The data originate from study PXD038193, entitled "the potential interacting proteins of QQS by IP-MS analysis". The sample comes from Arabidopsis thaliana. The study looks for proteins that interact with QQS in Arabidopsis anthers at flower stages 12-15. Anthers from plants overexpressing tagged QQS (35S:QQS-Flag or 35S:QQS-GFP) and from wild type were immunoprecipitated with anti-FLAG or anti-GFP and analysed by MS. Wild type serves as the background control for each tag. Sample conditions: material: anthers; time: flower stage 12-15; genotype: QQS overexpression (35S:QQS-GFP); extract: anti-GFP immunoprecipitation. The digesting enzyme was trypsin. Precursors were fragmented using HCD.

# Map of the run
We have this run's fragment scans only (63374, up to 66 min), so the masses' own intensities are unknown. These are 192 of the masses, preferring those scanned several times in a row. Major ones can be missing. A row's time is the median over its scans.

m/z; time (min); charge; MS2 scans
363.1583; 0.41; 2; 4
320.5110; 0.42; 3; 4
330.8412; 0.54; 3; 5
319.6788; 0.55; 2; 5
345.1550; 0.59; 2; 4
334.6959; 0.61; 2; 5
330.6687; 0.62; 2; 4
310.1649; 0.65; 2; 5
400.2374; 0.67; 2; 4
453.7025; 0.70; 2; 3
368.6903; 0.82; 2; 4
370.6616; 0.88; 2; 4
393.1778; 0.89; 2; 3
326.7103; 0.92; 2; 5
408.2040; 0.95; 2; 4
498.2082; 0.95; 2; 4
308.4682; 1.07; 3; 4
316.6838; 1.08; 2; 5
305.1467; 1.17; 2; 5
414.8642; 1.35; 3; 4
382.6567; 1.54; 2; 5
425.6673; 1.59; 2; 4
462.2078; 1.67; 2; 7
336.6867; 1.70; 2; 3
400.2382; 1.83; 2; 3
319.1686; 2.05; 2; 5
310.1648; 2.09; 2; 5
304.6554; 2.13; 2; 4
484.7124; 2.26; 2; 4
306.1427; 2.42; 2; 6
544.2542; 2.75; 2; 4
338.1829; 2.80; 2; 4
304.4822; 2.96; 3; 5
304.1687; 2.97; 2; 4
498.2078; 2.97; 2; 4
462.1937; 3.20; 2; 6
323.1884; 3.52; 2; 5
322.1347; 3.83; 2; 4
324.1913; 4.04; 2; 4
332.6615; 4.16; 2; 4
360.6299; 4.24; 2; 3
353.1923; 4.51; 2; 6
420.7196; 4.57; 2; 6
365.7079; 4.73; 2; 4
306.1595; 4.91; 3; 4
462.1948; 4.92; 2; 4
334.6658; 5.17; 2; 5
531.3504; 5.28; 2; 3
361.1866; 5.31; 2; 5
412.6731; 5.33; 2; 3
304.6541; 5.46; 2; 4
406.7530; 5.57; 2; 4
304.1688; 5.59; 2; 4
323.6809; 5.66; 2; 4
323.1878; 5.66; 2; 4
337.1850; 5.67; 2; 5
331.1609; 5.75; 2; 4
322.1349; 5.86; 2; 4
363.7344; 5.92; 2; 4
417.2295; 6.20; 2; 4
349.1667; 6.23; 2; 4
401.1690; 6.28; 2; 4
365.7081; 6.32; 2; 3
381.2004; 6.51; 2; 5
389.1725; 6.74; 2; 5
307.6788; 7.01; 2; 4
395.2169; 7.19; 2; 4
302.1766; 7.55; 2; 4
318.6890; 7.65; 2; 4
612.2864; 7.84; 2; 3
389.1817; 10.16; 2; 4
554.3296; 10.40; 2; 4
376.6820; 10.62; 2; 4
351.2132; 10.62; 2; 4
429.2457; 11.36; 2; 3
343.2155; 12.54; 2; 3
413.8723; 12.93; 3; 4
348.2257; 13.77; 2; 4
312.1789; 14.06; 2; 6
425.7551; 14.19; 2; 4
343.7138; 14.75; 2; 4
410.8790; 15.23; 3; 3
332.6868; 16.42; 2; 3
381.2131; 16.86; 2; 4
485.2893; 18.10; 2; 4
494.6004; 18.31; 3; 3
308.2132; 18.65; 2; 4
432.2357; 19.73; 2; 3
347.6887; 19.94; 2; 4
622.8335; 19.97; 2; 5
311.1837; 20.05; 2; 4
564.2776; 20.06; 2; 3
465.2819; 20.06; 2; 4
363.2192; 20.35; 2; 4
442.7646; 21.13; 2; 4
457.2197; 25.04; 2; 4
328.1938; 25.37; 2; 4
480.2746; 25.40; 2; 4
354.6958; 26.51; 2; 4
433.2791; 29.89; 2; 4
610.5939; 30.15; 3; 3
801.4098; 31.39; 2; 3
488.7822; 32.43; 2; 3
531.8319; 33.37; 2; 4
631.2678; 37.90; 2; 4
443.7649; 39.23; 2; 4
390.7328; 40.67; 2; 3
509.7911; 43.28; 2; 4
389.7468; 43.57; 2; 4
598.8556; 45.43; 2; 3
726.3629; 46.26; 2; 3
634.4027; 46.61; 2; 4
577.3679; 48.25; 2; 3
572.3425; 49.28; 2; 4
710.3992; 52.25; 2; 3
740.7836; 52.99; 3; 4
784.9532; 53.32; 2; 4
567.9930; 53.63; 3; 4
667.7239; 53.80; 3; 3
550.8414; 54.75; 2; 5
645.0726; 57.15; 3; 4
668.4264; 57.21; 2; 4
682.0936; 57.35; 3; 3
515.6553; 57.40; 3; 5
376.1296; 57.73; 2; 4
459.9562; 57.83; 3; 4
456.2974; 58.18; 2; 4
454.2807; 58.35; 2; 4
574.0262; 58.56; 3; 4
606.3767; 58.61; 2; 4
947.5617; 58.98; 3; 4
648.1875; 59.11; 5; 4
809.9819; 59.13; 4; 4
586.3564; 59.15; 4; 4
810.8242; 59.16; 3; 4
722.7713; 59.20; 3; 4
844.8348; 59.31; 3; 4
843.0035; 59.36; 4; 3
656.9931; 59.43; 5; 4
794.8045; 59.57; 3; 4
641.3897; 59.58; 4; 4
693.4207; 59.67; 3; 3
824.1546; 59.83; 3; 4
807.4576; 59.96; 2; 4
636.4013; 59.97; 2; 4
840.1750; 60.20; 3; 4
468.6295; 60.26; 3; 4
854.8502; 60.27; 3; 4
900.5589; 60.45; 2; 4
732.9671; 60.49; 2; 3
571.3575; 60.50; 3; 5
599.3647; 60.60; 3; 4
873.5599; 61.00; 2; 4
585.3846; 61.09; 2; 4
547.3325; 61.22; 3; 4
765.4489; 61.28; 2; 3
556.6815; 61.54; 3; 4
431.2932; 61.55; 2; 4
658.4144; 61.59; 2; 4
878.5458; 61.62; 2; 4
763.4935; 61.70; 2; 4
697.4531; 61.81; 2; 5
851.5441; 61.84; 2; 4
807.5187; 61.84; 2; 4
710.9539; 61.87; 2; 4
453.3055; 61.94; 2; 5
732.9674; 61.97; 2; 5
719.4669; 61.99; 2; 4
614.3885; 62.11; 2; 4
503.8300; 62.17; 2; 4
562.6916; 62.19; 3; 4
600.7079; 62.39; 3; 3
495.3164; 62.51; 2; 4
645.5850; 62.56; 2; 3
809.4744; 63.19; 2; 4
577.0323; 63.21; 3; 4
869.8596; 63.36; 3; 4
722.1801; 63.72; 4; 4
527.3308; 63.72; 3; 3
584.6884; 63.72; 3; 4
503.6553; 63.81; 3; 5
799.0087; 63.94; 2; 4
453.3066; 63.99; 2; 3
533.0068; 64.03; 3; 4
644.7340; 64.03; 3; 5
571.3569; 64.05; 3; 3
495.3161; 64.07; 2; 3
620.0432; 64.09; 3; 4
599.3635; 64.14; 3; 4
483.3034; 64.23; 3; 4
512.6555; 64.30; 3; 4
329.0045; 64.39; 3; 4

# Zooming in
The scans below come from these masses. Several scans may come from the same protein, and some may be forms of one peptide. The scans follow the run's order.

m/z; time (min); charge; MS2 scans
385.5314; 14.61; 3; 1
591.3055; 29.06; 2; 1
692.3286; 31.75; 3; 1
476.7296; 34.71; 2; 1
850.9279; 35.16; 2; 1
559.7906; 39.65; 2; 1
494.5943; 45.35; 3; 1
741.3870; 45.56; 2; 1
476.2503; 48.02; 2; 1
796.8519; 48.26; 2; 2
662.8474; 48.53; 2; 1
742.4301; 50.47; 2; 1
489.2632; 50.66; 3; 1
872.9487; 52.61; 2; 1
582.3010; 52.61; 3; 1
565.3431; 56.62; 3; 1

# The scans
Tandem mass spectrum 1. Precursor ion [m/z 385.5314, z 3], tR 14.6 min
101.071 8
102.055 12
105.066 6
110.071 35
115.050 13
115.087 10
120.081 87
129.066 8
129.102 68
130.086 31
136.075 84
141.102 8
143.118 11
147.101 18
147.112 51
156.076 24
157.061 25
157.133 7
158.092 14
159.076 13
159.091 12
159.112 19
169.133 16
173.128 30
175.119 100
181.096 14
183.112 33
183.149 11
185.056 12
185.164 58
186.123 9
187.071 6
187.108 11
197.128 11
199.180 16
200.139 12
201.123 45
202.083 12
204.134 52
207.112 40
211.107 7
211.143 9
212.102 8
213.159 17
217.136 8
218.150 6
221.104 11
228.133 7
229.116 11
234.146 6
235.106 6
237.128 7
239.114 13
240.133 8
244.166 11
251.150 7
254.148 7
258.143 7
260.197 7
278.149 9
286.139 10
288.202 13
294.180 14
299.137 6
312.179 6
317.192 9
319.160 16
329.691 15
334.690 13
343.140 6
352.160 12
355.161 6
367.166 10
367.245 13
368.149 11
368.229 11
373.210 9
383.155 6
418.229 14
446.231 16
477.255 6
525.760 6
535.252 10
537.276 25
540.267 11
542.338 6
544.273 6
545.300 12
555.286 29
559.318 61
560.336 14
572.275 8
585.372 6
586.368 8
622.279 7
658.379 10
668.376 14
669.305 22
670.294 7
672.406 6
Peptide: SNGDIIHVDGK
Est. probability: 99%
From: Alpha-aminoadipic semialdehyde synthase (LKR/SDH, Q9SMZ4)
Fragment ions: 110.071 = immonium H | 129.102 = y1-H2O | 130.086 = y1-NH3 | 147.112 = y1 | 185.056 = b2-NH3 | 186.123 = y2-H2O | 187.108 = y2-NH3 | 202.083 = b2 | 204.134 = y2 | 278.149 = y5++ | 319.160 = y3 | 334.690 = y6++ | 418.229 = y4 | 477.255 = y9++ | 525.760 = y10-NH3++ | 537.276 = y5-H2O | 555.286 = y5 | 668.376 = y6

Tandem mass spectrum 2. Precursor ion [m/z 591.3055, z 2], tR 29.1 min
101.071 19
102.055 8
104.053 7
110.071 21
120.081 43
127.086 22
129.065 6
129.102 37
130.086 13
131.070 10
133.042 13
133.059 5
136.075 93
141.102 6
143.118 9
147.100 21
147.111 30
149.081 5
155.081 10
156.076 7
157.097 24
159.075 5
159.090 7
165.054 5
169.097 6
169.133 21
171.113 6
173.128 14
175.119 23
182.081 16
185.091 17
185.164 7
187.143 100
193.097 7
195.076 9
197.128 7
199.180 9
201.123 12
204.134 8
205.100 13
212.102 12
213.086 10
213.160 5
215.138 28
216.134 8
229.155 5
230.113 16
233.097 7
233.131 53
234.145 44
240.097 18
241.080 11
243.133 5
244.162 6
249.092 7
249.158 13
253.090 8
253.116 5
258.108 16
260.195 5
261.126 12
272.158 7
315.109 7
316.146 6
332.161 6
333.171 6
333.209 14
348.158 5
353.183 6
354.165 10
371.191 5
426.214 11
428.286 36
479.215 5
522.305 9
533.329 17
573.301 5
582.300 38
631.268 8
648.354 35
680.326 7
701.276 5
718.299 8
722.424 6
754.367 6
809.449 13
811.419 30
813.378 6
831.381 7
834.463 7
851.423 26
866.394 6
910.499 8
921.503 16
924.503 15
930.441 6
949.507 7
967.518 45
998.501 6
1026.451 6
Peptide: QELYDSLVSK
Est. probability: 99%
From: Aspartate aminotransferase, chloroplastic (ASP5, P46248)
Fragment ions: 101.071 = a1 | 102.055 = immonium E | 129.102 = y1-H2O | 130.086 = y1-NH3 | 136.075 = immonium Y | 147.111 = y1 | 216.134 = y2-H2O | 230.113 = a2 | 234.145 = y2 | 240.097 = b2-H2O | 241.080 = b2-NH3 | 258.108 = b2 | 333.209 = y3 | 353.183 = b3-H2O | 354.165 = b3-NH3 | 371.191 = b3 | 428.286 = y4-H2O | 479.215 = int LYDS | 533.329 = y5 | 582.300 = precursor-H2O++ | 631.268 = b5-H2O | 648.354 = y6 | 718.299 = b6-H2O | 811.419 = y7 | 831.381 = b7-H2O | 924.503 = y8

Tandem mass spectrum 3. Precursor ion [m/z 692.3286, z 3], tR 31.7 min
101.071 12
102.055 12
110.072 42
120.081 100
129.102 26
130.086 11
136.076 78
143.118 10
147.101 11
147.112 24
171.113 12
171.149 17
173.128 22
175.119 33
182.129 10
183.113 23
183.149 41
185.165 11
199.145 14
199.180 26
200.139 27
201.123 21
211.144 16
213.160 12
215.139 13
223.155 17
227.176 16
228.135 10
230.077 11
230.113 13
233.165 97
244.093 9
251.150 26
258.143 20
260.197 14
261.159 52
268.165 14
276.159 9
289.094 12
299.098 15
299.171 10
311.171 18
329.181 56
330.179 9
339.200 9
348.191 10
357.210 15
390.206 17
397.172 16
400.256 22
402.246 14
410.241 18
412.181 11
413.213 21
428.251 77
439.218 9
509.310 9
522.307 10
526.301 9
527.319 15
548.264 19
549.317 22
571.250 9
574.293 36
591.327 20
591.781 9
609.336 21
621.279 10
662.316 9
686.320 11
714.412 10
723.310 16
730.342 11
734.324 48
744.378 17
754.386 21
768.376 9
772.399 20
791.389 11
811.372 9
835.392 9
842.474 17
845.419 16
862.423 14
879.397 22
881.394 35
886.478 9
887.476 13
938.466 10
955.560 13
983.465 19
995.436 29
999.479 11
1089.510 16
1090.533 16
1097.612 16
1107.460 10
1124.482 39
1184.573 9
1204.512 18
Peptide: HLVTASYVDDETSMLHEK
Est. probability: 99%
From: Alpha-aminoadipic semialdehyde synthase (LKR/SDH, Q9SMZ4)
Fragment ions: 102.055 = immonium E | 110.072 = immonium H | 129.102 = y1-H2O | 130.086 = y1-NH3 | 136.076 = immonium Y | 147.112 = y1 | 223.155 = a2 | 251.150 = b2 | 258.143 = y2-H2O | 276.159 = y2 | 413.213 = y3 | 522.307 = b5 | 526.301 = y4 | 591.327 = b6-H2O | 609.336 = b6 | 686.320 = precursor-H2O+++ | 744.378 = y6 | 754.386 = b7-H2O | 772.399 = b7 | 845.419 = y7 | 1089.510 = y9 | 1204.512 = y10
Likely also present: FLENFC(cam)GDQVR, 2+, precursor 692.82. Ions: 175.119 = y1 | 261.159 = b2 | 390.206 = b3 | 402.246 = y3 | 574.293 = y5 | 734.324 = y6 | 881.394 = y7 | 995.436 = y8 | 1124.482 = y9

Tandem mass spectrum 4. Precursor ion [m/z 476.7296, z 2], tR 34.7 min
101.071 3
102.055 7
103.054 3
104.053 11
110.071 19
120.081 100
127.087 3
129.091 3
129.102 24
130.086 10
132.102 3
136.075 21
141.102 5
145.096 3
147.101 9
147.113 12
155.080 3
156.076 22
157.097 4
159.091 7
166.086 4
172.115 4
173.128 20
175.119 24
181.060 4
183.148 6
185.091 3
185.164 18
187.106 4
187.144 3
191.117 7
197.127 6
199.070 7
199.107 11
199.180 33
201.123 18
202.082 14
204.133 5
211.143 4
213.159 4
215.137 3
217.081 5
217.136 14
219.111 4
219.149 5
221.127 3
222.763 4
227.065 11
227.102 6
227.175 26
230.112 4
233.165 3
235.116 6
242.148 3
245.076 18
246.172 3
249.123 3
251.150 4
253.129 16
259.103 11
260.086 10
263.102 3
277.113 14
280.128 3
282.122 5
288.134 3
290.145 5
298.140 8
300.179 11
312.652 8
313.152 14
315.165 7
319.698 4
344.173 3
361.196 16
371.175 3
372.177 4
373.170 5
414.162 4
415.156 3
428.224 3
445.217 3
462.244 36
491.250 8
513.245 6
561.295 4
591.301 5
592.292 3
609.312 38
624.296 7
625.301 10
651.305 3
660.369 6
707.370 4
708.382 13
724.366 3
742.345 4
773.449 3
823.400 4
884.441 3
Peptide: EDVFTWR
Est. probability: 99%
From: Thiocyanate methyltransferase 1 (HOL1, Q0WP12) (or a close relative)
Fragment ions: 102.055 = a1 | 120.081 = immonium F | 159.091 = immonium W | 175.119 = y1 | 217.081 = a2 | 227.065 = b2-H2O | 245.076 = b2 | 344.173 = y2-NH3 | 361.196 = y2 | 445.217 = y3-NH3 | 462.244 = y3 | 591.301 = y4-H2O | 592.292 = y4-NH3 | 609.312 = y4 | 708.382 = y5 | 823.400 = y6

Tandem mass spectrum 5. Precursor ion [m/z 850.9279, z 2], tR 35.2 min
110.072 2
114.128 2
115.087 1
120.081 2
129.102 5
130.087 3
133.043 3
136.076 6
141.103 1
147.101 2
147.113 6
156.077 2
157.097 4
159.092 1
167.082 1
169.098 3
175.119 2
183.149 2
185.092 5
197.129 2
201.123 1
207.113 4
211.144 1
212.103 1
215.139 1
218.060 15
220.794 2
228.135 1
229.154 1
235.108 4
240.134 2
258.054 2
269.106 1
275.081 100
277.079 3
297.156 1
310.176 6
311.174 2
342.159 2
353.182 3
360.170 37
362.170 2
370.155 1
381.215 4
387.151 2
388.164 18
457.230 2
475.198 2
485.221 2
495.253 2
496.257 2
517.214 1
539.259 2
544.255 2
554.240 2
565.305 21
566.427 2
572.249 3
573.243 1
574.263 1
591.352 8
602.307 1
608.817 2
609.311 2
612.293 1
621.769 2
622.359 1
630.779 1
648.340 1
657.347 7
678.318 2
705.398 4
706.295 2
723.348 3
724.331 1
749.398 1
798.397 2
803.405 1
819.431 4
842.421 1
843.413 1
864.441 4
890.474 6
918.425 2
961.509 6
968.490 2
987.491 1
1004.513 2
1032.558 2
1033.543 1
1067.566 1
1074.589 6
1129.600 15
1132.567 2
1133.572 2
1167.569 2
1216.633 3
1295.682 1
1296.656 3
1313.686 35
Peptide: C(cam)GGLPSPAAANNPLAYK
Est. probability: 99%
From: Alpha-aminoadipic semialdehyde synthase (LKR/SDH, Q9SMZ4)
Fragment ions: 129.102 = y1-H2O | 130.087 = y1-NH3 | 133.043 = a1 | 136.076 = immonium Y | 141.103 = int PA-CO | 147.113 = y1 | 157.097 = int PS-CO | 167.082 = int PS-H2O | 169.098 = int PA | 183.149 = int LP-CO | 185.092 = int PS | 207.113 = int AY-CO | 211.144 = int LP | 212.103 = int NP | 218.060 = b2 | 228.135 = int GGL | 235.108 = int AY | 240.134 = int PAA | 275.081 = b3 | 310.176 = y2 | 311.174 = int PAAA | 353.182 = int PSPA | 360.170 = a4 | 370.155 = b4-H2O | 381.215 = y3 | 388.164 = b4 | 485.221 = b5 | 495.253 = int PSPAAA | 539.259 = int PAAANN | 544.255 = a6 | 554.240 = b6-H2O | 565.305 = y11++ | 572.249 = b6 | 591.352 = y5 | 608.817 = y12++ | 648.340 = y13-H2O++ | 657.347 = y13++ | 705.398 = y6 | 819.431 = y7 | 842.421 = precursor-NH3++ | 890.474 = y8 | 961.509 = y9 | 1032.558 = y10 | 1129.600 = y11 | 1216.633 = y12 | 1295.682 = y13-H2O | 1296.656 = y13-NH3 | 1313.686 = y13

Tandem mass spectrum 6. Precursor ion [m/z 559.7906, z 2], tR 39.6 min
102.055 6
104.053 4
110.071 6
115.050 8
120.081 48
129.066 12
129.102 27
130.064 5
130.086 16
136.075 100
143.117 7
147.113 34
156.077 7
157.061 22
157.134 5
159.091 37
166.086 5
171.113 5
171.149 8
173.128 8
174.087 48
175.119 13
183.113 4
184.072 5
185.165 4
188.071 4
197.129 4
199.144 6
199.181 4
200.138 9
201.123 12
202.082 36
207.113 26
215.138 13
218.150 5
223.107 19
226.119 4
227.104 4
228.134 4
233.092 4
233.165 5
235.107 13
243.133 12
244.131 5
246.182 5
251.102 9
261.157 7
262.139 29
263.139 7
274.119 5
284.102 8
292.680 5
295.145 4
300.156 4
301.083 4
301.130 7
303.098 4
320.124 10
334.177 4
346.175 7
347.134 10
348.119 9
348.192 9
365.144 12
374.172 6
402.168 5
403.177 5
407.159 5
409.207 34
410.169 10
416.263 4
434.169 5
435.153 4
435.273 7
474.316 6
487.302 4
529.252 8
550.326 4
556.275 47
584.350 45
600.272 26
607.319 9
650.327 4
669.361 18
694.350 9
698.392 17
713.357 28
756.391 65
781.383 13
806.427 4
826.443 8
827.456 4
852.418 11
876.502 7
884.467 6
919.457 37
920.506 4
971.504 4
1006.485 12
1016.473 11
Peptide: FSWNPAGAIR
Est. probability: 99%
From: Alpha-aminoadipic semialdehyde synthase (LKR/SDH, Q9SMZ4)
Fragment ions: 120.081 = immonium F | 159.091 = immonium W | 175.119 = y1 | 207.113 = a2 | 235.107 = b2 | 292.680 = y6++ | 403.177 = b3-H2O | 416.263 = y4 | 487.302 = y5 | 584.350 = y6 | 698.392 = y7 | 884.467 = y8 | 971.504 = y9
Likely also present: NSYSIFFDK, 2+, precursor 560.77. Ions: 147.113 = y1 | 202.082 = b2 | 262.139 = y2 | 365.144 = b3 | 409.207 = y3 | 556.275 = y4 | 669.361 = y5 | 756.391 = y6 | 919.457 = y7 | 1006.485 = y8

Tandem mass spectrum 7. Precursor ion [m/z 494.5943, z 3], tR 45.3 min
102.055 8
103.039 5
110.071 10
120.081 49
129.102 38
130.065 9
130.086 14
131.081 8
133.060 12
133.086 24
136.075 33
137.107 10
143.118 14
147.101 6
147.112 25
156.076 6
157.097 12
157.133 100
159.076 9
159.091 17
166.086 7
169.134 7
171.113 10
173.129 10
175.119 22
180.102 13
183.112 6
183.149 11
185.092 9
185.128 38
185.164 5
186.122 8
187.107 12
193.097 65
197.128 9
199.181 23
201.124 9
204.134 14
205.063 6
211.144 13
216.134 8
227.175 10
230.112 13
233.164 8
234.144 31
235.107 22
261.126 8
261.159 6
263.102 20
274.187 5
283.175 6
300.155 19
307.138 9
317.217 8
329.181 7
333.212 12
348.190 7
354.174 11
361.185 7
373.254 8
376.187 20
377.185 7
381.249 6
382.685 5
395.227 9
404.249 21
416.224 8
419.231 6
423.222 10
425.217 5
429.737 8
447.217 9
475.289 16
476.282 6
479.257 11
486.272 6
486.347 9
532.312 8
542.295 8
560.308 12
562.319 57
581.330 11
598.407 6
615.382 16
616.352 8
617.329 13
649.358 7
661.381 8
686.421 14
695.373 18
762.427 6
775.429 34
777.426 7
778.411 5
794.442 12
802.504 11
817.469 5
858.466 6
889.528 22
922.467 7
Peptide: ALDFLM(ox)GGVSAAVSK
Est. probability: 99%
From: ADP,ATP carrier protein 1, mitochondrial (AAC1, P31167)
Fragment ions: 120.081 = immonium F | 129.102 = y1-H2O | 130.086 = y1-NH3 | 147.112 = y1 | 157.133 = a2 | 185.128 = b2 | 216.134 = y2-H2O | 230.112 = int SAA | 234.144 = y2 | 300.155 = b3 | 329.181 = int VSAA | 333.212 = y3 | 376.187 = int LDF | 404.249 = y4 | 419.231 = a4 | 447.217 = b4 | 475.289 = y5 | 532.312 = a5 | 542.295 = b5-H2O | 560.308 = b5 | 562.319 = y6 | 661.381 = y7 | 775.429 = y9 | 858.466 = y10-CH4SO | 922.467 = y10

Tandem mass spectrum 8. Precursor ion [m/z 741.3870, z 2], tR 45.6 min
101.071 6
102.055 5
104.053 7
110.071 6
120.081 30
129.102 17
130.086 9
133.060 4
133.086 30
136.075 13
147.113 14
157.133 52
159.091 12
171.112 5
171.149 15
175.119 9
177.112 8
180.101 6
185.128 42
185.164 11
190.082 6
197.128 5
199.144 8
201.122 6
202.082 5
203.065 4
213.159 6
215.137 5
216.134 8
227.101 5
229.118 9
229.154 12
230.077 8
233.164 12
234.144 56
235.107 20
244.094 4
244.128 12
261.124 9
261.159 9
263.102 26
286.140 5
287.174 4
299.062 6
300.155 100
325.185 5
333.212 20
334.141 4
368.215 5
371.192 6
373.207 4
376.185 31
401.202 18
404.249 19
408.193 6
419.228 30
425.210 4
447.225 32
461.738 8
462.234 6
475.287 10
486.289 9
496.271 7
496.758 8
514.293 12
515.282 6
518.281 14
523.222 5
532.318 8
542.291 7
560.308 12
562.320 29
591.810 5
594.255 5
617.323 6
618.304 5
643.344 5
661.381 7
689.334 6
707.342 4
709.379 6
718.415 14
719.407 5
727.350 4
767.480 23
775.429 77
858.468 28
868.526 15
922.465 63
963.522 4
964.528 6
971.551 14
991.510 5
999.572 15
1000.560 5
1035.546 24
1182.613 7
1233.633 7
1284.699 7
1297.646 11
Same neutral mass as scan 7, at another charge and at about the same time. The peaks in common include that scan's y2, y3, y4, y5, y6, y7, y9 and y10.
Peptide: ALDFLM(ox)GGVSAAVSK
Est. probability: 99%
From: ADP,ATP carrier protein 1, mitochondrial (AAC1, P31167)
Fragment ions: 104.053 = immonium M | 120.081 = immonium F | 129.102 = y1-H2O | 130.086 = y1-NH3 | 147.113 = y1 | 157.133 = a2 | 171.112 = int AV | 185.128 = b2 | 201.122 = int LD-CO | 216.134 = y2-H2O | 229.118 = int LD | 233.164 = int FL-CO | 234.144 = y2 | 235.107 = int DF-CO | 244.128 = int GVS | 261.124 = int LM(ox) | 261.159 = int FL | 263.102 = int DF | 300.155 = b3 | 333.212 = y3 | 376.185 = int LDF | 404.249 = y4 | 408.193 = int FLM(ox) | 419.228 = a4 | 447.225 = b4 | 461.738 = y10++ | 475.287 = y5 | 518.281 = y11++ | 523.222 = int DFLM(ox) | 542.291 = b5-H2O | 560.308 = b5 | 562.320 = y6 | 591.810 = y12++ | 643.344 = b6-CH4SO | 661.381 = y7 | 689.334 = b6-H2O | 707.342 = b6 | 718.415 = y8 | 775.429 = y9 | 858.468 = y10-CH4SO | 922.465 = y10 | 971.551 = y11-CH4SO | 1035.546 = y11 | 1182.613 = y12 | 1297.646 = y13

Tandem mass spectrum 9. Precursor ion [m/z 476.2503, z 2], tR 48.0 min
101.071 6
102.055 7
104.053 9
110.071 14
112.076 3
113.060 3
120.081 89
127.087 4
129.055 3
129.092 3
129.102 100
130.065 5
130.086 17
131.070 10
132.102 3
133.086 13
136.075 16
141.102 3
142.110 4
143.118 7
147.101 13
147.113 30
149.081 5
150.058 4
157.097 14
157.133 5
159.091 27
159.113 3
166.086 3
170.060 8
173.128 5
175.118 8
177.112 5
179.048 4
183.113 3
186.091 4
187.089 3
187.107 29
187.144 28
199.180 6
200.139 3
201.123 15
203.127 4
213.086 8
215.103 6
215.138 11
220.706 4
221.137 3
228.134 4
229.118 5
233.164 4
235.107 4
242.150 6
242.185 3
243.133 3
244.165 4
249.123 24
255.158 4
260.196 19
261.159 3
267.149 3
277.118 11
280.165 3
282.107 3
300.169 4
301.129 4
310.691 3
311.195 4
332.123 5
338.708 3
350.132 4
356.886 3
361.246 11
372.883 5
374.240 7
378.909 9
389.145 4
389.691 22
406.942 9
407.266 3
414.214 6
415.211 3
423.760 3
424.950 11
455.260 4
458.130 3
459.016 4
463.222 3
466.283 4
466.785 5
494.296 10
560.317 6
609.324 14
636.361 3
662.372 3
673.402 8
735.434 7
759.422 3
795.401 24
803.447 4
Peptide: GVWDSFLK
Est. probability: 99%
From: hypothetical protein (AT9943_LOCUS16530, A0A7G2F229)
Fragment ions: 120.081 = immonium F | 129.102 = a2 | 130.086 = y1-NH3 | 147.113 = y1 | 157.097 = b2 | 159.091 = immonium W | 233.164 = int FL-CO | 235.107 = int SF | 242.185 = y2-H2O | 260.196 = y2 | 261.159 = int FL | 332.123 = int DSF-H2O | 350.132 = int DSF | 389.145 = int WDS | 389.691 = y6-NH3++ | 407.266 = y3 | 494.296 = y4 | 609.324 = y5 | 795.401 = y6

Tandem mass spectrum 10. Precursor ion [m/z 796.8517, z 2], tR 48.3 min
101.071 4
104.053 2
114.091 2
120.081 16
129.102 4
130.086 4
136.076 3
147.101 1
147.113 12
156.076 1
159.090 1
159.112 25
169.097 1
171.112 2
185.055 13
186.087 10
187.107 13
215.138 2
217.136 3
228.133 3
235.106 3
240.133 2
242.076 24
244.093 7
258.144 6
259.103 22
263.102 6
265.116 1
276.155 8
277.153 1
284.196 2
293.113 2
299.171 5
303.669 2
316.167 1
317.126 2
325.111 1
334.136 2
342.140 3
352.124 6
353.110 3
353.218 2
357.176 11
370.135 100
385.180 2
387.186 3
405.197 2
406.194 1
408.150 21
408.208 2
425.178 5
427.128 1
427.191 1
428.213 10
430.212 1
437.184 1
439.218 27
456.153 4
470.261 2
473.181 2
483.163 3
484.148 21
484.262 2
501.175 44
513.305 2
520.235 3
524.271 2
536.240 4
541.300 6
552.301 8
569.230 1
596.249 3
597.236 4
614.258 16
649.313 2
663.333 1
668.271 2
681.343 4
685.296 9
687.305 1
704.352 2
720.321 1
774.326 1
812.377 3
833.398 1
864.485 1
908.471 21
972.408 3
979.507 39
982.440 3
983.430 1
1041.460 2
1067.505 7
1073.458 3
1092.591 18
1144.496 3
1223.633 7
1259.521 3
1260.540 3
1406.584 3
Peptide: SVFDATC(cam)YLMEEK
Est. probability: 99%
From: Alpha-aminoadipic semialdehyde synthase (LKR/SDH, Q9SMZ4)
Fragment ions: 104.053 = immonium M | 120.081 = immonium F | 129.102 = y1-H2O | 130.086 = y1-NH3 | 136.076 = immonium Y | 147.113 = y1 | 159.112 = a2 | 169.097 = b2-H2O | 187.107 = b2 | 258.144 = y2-H2O | 276.155 = y2 | 316.167 = b3-H2O | 387.186 = y3-H2O | 405.197 = y3 | 520.235 = b5 | 536.240 = y4 | 649.313 = y5 | 812.377 = y6 | 972.408 = y7 | 1073.458 = y8 | 1144.496 = y9 | 1259.521 = y10 | 1406.584 = y11

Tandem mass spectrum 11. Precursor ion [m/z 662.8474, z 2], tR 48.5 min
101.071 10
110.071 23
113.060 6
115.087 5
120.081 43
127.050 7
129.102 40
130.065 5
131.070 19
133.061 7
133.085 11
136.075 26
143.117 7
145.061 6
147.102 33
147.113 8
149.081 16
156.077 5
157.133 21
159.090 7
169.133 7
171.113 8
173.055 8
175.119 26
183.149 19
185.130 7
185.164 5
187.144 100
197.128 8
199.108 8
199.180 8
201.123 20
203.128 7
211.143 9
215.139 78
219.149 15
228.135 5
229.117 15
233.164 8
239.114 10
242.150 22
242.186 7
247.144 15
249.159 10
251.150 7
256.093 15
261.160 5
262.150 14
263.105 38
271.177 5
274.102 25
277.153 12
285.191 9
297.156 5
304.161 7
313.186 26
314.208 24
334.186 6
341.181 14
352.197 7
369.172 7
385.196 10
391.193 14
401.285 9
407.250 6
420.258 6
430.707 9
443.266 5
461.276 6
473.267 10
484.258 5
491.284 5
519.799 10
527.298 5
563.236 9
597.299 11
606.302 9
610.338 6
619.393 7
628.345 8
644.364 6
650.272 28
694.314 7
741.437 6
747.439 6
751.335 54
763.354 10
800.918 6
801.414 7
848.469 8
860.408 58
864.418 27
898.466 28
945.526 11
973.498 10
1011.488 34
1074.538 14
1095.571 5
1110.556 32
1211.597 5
Peptide: TIVFLGFNEER
Est. probability: 99%
From: Alpha-aminoadipic semialdehyde synthase (LKR/SDH, Q9SMZ4)
Fragment ions: 120.081 = immonium F | 175.119 = y1 | 187.144 = a2 | 197.128 = b2-H2O | 215.139 = b2 | 304.161 = y2 | 314.208 = b3 | 443.266 = b4-H2O | 461.276 = b4 | 694.314 = y5 | 751.335 = y6 | 864.418 = y7 | 1011.488 = y8 | 1110.556 = y9

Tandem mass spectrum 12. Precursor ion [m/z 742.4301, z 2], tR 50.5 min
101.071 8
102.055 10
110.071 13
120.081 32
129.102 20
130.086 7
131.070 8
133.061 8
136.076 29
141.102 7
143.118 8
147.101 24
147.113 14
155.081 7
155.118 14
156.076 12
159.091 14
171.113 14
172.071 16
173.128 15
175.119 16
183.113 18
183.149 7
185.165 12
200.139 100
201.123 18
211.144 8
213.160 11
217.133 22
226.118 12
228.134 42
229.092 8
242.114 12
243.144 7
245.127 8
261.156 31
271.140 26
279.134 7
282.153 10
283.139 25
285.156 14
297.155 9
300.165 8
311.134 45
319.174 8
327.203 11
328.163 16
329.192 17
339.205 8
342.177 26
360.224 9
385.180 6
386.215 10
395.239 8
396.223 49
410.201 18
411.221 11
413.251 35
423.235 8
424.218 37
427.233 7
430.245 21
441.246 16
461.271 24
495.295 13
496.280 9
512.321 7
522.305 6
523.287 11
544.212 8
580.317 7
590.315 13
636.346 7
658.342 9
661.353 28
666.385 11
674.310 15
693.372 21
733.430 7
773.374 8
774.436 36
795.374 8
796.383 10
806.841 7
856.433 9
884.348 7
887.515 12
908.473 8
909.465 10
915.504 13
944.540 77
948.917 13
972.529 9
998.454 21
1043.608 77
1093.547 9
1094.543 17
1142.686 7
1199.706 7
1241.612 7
Peptide: LGNGVVGILAETVNK
Est. probability: 99%
From: Alpha-aminoadipic semialdehyde synthase (LKR/SDH, Q9SMZ4)
Fragment ions: 102.055 = immonium E | 129.102 = y1-H2O | 130.086 = y1-NH3 | 143.118 = a2 | 147.113 = y1 | 171.113 = b2 | 229.092 = int GNG | 243.144 = y2-H2O | 261.156 = y2 | 271.140 = int NGV | 285.156 = b3 | 328.163 = int GNGV | 342.177 = b4 | 360.224 = y3 | 413.251 = a5 | 423.235 = b5-H2O | 424.218 = b5-NH3 | 441.246 = b5 | 461.271 = y4 | 522.305 = y10++ | 523.287 = b6-NH3 | 590.315 = y5 | 661.353 = y6 | 733.430 = precursor-H2O++ | 774.436 = y7 | 887.515 = y8 | 944.540 = y9 | 1043.608 = y10 | 1142.686 = y11 | 1199.706 = y12

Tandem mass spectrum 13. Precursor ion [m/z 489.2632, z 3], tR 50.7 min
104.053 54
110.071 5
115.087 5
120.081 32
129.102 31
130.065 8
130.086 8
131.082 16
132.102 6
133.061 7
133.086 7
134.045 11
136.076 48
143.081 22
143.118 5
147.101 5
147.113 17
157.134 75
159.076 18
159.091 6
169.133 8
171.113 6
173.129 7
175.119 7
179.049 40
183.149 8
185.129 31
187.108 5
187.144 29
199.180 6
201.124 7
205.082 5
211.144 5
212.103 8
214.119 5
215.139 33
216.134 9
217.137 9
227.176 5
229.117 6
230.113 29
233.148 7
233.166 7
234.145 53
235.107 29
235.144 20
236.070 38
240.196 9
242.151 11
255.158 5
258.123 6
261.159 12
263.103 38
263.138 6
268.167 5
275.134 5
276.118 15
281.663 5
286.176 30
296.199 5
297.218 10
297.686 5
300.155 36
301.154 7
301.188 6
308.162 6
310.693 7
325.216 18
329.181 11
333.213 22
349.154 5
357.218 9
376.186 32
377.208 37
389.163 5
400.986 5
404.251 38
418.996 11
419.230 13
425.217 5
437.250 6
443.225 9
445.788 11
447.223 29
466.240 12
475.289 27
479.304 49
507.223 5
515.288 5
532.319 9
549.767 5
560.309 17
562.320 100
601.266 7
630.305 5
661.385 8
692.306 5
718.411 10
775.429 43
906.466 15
Compared with scan 8, this peptide measures about 15.99 Da lighter. Shared peaks include scan 8's y2, y3, y4, y5, y6, y7, y8 and y9. Shifted by that mass: scan 8's y10 to 906.466.
Peptide: ALDFLMGGVSAAVSK
Est. probability: 99%
From: ADP,ATP carrier protein 1, mitochondrial (AAC1, P31167)
Fragment ions: 104.053 = immonium M | 120.081 = immonium F | 129.102 = y1-H2O | 130.086 = y1-NH3 | 147.113 = y1 | 157.134 = a2 | 185.129 = b2 | 212.103 = int SAA-H2O | 214.119 = int GGV | 216.134 = y2-H2O | 230.113 = int SAA | 234.145 = y2 | 242.151 = int AAV | 281.663 = y6++ | 300.155 = b3 | 329.181 = int VSAA | 333.213 = y3 | 376.186 = int LDF | 404.251 = y4 | 419.230 = a4 | 447.223 = b4 | 475.289 = y5 | 507.223 = int DFLM | 560.309 = b5 | 562.320 = y6 | 661.385 = y7 | 718.411 = y8 | 775.429 = y9 | 906.466 = y10

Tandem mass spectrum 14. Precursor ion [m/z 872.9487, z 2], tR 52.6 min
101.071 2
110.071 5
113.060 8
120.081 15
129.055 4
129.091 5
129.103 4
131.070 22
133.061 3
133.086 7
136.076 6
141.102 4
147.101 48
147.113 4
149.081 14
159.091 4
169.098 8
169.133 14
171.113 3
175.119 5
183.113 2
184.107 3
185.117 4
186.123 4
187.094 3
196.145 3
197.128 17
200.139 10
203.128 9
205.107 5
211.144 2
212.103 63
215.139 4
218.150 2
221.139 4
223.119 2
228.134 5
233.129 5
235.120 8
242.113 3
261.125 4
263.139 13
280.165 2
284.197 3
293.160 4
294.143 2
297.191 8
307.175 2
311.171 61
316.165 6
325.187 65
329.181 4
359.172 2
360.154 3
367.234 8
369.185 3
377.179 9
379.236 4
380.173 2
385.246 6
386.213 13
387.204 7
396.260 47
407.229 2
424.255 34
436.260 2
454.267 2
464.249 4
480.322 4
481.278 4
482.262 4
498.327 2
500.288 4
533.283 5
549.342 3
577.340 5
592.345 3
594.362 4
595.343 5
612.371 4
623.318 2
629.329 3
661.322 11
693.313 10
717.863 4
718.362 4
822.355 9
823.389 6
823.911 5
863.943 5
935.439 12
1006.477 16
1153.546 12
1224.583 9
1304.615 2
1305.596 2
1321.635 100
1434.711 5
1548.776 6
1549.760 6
Peptide: VPNLPAFALEC(cam)FPNR
Est. probability: 99%
From: Alpha-aminoadipic semialdehyde synthase (LKR/SDH, Q9SMZ4)
Fragment ions: 120.081 = immonium F | 141.102 = int PA-CO | 169.098 = int PA | 169.133 = a2 | 175.119 = y1 | 184.107 = int PN-CO | 197.128 = b2 | 200.139 = int NL-CO | 211.144 = int LP | 212.103 = int PN | 228.134 = int NL | 293.160 = b3-H2O | 294.143 = b3-NH3 | 311.171 = b3 | 316.165 = int PAF | 325.187 = int PNL | 359.172 = int FPN | 369.185 = y3-NH3 | 386.213 = y3 | 387.204 = int PAFA | 396.260 = a4 | 407.229 = b4-NH3 | 424.255 = b4 | 500.288 = int PAFAL | 533.283 = y4 | 592.345 = b6 | 629.329 = int PAFALE | 661.322 = y11++ | 693.313 = y5 | 717.863 = y12++ | 718.362 = y12++ iso1 | 822.355 = y6 | 863.943 = precursor-H2O++ | 935.439 = y7 | 1006.477 = y8 | 1153.546 = y9 | 1224.583 = y10 | 1304.615 = y11-NH3 | 1321.635 = y11 | 1434.711 = y12

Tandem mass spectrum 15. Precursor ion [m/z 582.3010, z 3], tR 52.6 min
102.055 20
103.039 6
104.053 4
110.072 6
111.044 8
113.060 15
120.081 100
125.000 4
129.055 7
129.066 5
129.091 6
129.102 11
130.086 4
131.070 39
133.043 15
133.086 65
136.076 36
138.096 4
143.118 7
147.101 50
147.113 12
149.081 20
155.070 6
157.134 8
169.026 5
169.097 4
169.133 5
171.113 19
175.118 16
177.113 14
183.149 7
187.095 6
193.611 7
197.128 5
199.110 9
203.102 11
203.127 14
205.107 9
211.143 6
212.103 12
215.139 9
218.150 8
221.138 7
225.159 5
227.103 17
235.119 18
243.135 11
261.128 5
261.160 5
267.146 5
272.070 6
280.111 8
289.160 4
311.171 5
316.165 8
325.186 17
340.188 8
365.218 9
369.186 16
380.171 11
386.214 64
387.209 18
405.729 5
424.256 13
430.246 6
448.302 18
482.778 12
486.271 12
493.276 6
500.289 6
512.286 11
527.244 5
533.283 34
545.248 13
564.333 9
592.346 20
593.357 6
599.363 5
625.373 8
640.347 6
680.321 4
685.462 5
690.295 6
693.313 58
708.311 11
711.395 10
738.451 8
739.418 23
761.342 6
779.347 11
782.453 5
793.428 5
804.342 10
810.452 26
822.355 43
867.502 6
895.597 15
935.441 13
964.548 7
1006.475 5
Same neutral mass as scan 14, in a different charge state and at about the same time. Shared peaks include scan 14's b6, y1, y3, y4, y5, y6, y7 and y8.
Peptide: VPNLPAFALEC(cam)FPNR
Est. probability: 99%
From: Alpha-aminoadipic semialdehyde synthase (LKR/SDH, Q9SMZ4)
Fragment ions: 102.055 = immonium E | 120.081 = immonium F | 133.043 = immonium C(cam) | 169.133 = a2 | 175.118 = y1 | 193.611 = y3++ | 197.128 = b2 | 267.146 = y4++ | 289.160 = y2 | 311.171 = b3 | 316.165 = int PAF | 325.186 = int PNL | 369.186 = y3-NH3 | 386.214 = y3 | 424.256 = b4 | 493.276 = int PNLPA | 500.289 = int PAFAL | 533.283 = y4 | 592.346 = b6 | 640.347 = int PNLPAF | 693.313 = y5 | 739.418 = b7 | 782.453 = a8 | 793.428 = b8-NH3 | 804.342 = y6-H2O | 810.452 = b8 | 822.355 = y6 | 935.441 = y7 | 1006.475 = y8

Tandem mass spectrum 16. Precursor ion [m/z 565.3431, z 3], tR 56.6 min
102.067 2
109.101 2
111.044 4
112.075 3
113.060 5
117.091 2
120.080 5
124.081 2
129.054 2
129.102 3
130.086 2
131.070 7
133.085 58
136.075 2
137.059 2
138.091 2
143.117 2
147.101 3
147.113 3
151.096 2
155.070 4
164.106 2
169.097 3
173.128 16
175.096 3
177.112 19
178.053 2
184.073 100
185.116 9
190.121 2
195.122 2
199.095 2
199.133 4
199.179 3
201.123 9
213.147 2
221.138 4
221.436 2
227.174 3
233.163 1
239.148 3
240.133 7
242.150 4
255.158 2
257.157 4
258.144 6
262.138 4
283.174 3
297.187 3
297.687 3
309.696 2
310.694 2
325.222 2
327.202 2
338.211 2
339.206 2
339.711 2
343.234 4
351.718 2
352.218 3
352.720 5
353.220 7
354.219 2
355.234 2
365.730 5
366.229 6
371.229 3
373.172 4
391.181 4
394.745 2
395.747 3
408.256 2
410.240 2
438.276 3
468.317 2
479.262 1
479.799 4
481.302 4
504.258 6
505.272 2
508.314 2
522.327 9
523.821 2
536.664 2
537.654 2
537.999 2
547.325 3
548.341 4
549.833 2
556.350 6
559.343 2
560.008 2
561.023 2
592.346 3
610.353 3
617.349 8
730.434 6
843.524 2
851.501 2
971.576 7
Peptide: TVGIPAAIGALLLIEDK
Est. probability: 99%
From: Alpha-aminoadipic semialdehyde synthase (LKR/SDH, Q9SMZ4)
Fragment ions: 129.102 = y1-H2O | 130.086 = y1-NH3 | 147.113 = y1 | 173.128 = a2 | 201.123 = b2 | 240.133 = b3-H2O | 242.150 = int AIG | 258.144 = b3 | 262.138 = y2 | 343.234 = a4 | 353.220 = b4-H2O | 355.234 = int IGAL | 371.229 = b4 | 373.172 = y3-H2O | 391.181 = y3 | 410.240 = int PAAIG | 504.258 = y4 | 559.343 = precursor-H2O+++ | 592.346 = b7-H2O | 610.353 = b7 | 617.349 = y5 | 730.434 = y6 | 843.524 = y7 | 851.501 = b10 | 971.576 = y9

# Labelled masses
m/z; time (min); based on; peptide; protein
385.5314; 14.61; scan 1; SNGDIIHVDGK; LKR/SDH
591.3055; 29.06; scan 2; QELYDSLVSK; ASP5
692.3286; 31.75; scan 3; HLVTASYVDDETSMLHEK; LKR/SDH
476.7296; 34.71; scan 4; EDVFTWR; HOL1 (or a close relative)
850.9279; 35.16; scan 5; C(cam)GGLPSPAAANNPLAYK; LKR/SDH
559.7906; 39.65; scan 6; FSWNPAGAIR; LKR/SDH
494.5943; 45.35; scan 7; ALDFLM(ox)GGVSAAVSK; AAC1
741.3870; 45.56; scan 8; ALDFLM(ox)GGVSAAVSK; AAC1
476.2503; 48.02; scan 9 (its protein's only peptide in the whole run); GVWDSFLK; hypothetical protein (A0A7G2F229) (rests on one peptide)
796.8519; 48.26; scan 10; SVFDATC(cam)YLMEEK; LKR/SDH
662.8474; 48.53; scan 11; TIVFLGFNEER; LKR/SDH
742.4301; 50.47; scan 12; LGNGVVGILAETVNK; LKR/SDH
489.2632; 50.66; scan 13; ALDFLMGGVSAAVSK; AAC1
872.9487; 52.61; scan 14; VPNLPAFALEC(cam)FPNR; LKR/SDH
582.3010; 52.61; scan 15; VPNLPAFALEC(cam)FPNR; LKR/SDH
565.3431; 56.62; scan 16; TVGIPAAIGALLLIEDK; LKR/SDH

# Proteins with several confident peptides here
- Scans 1, 3, 5, 6, 10, 11, 12, 14, 15 and 16: 9 peptides of Alpha-aminoadipic semialdehyde synthase (LKR/SDH, Q9SMZ4). These scans cover residues 12-26, 698-715, 759-785, 795-805, 816-830, 932-942, 950-962 and 1014-1030 of its 1064 residues.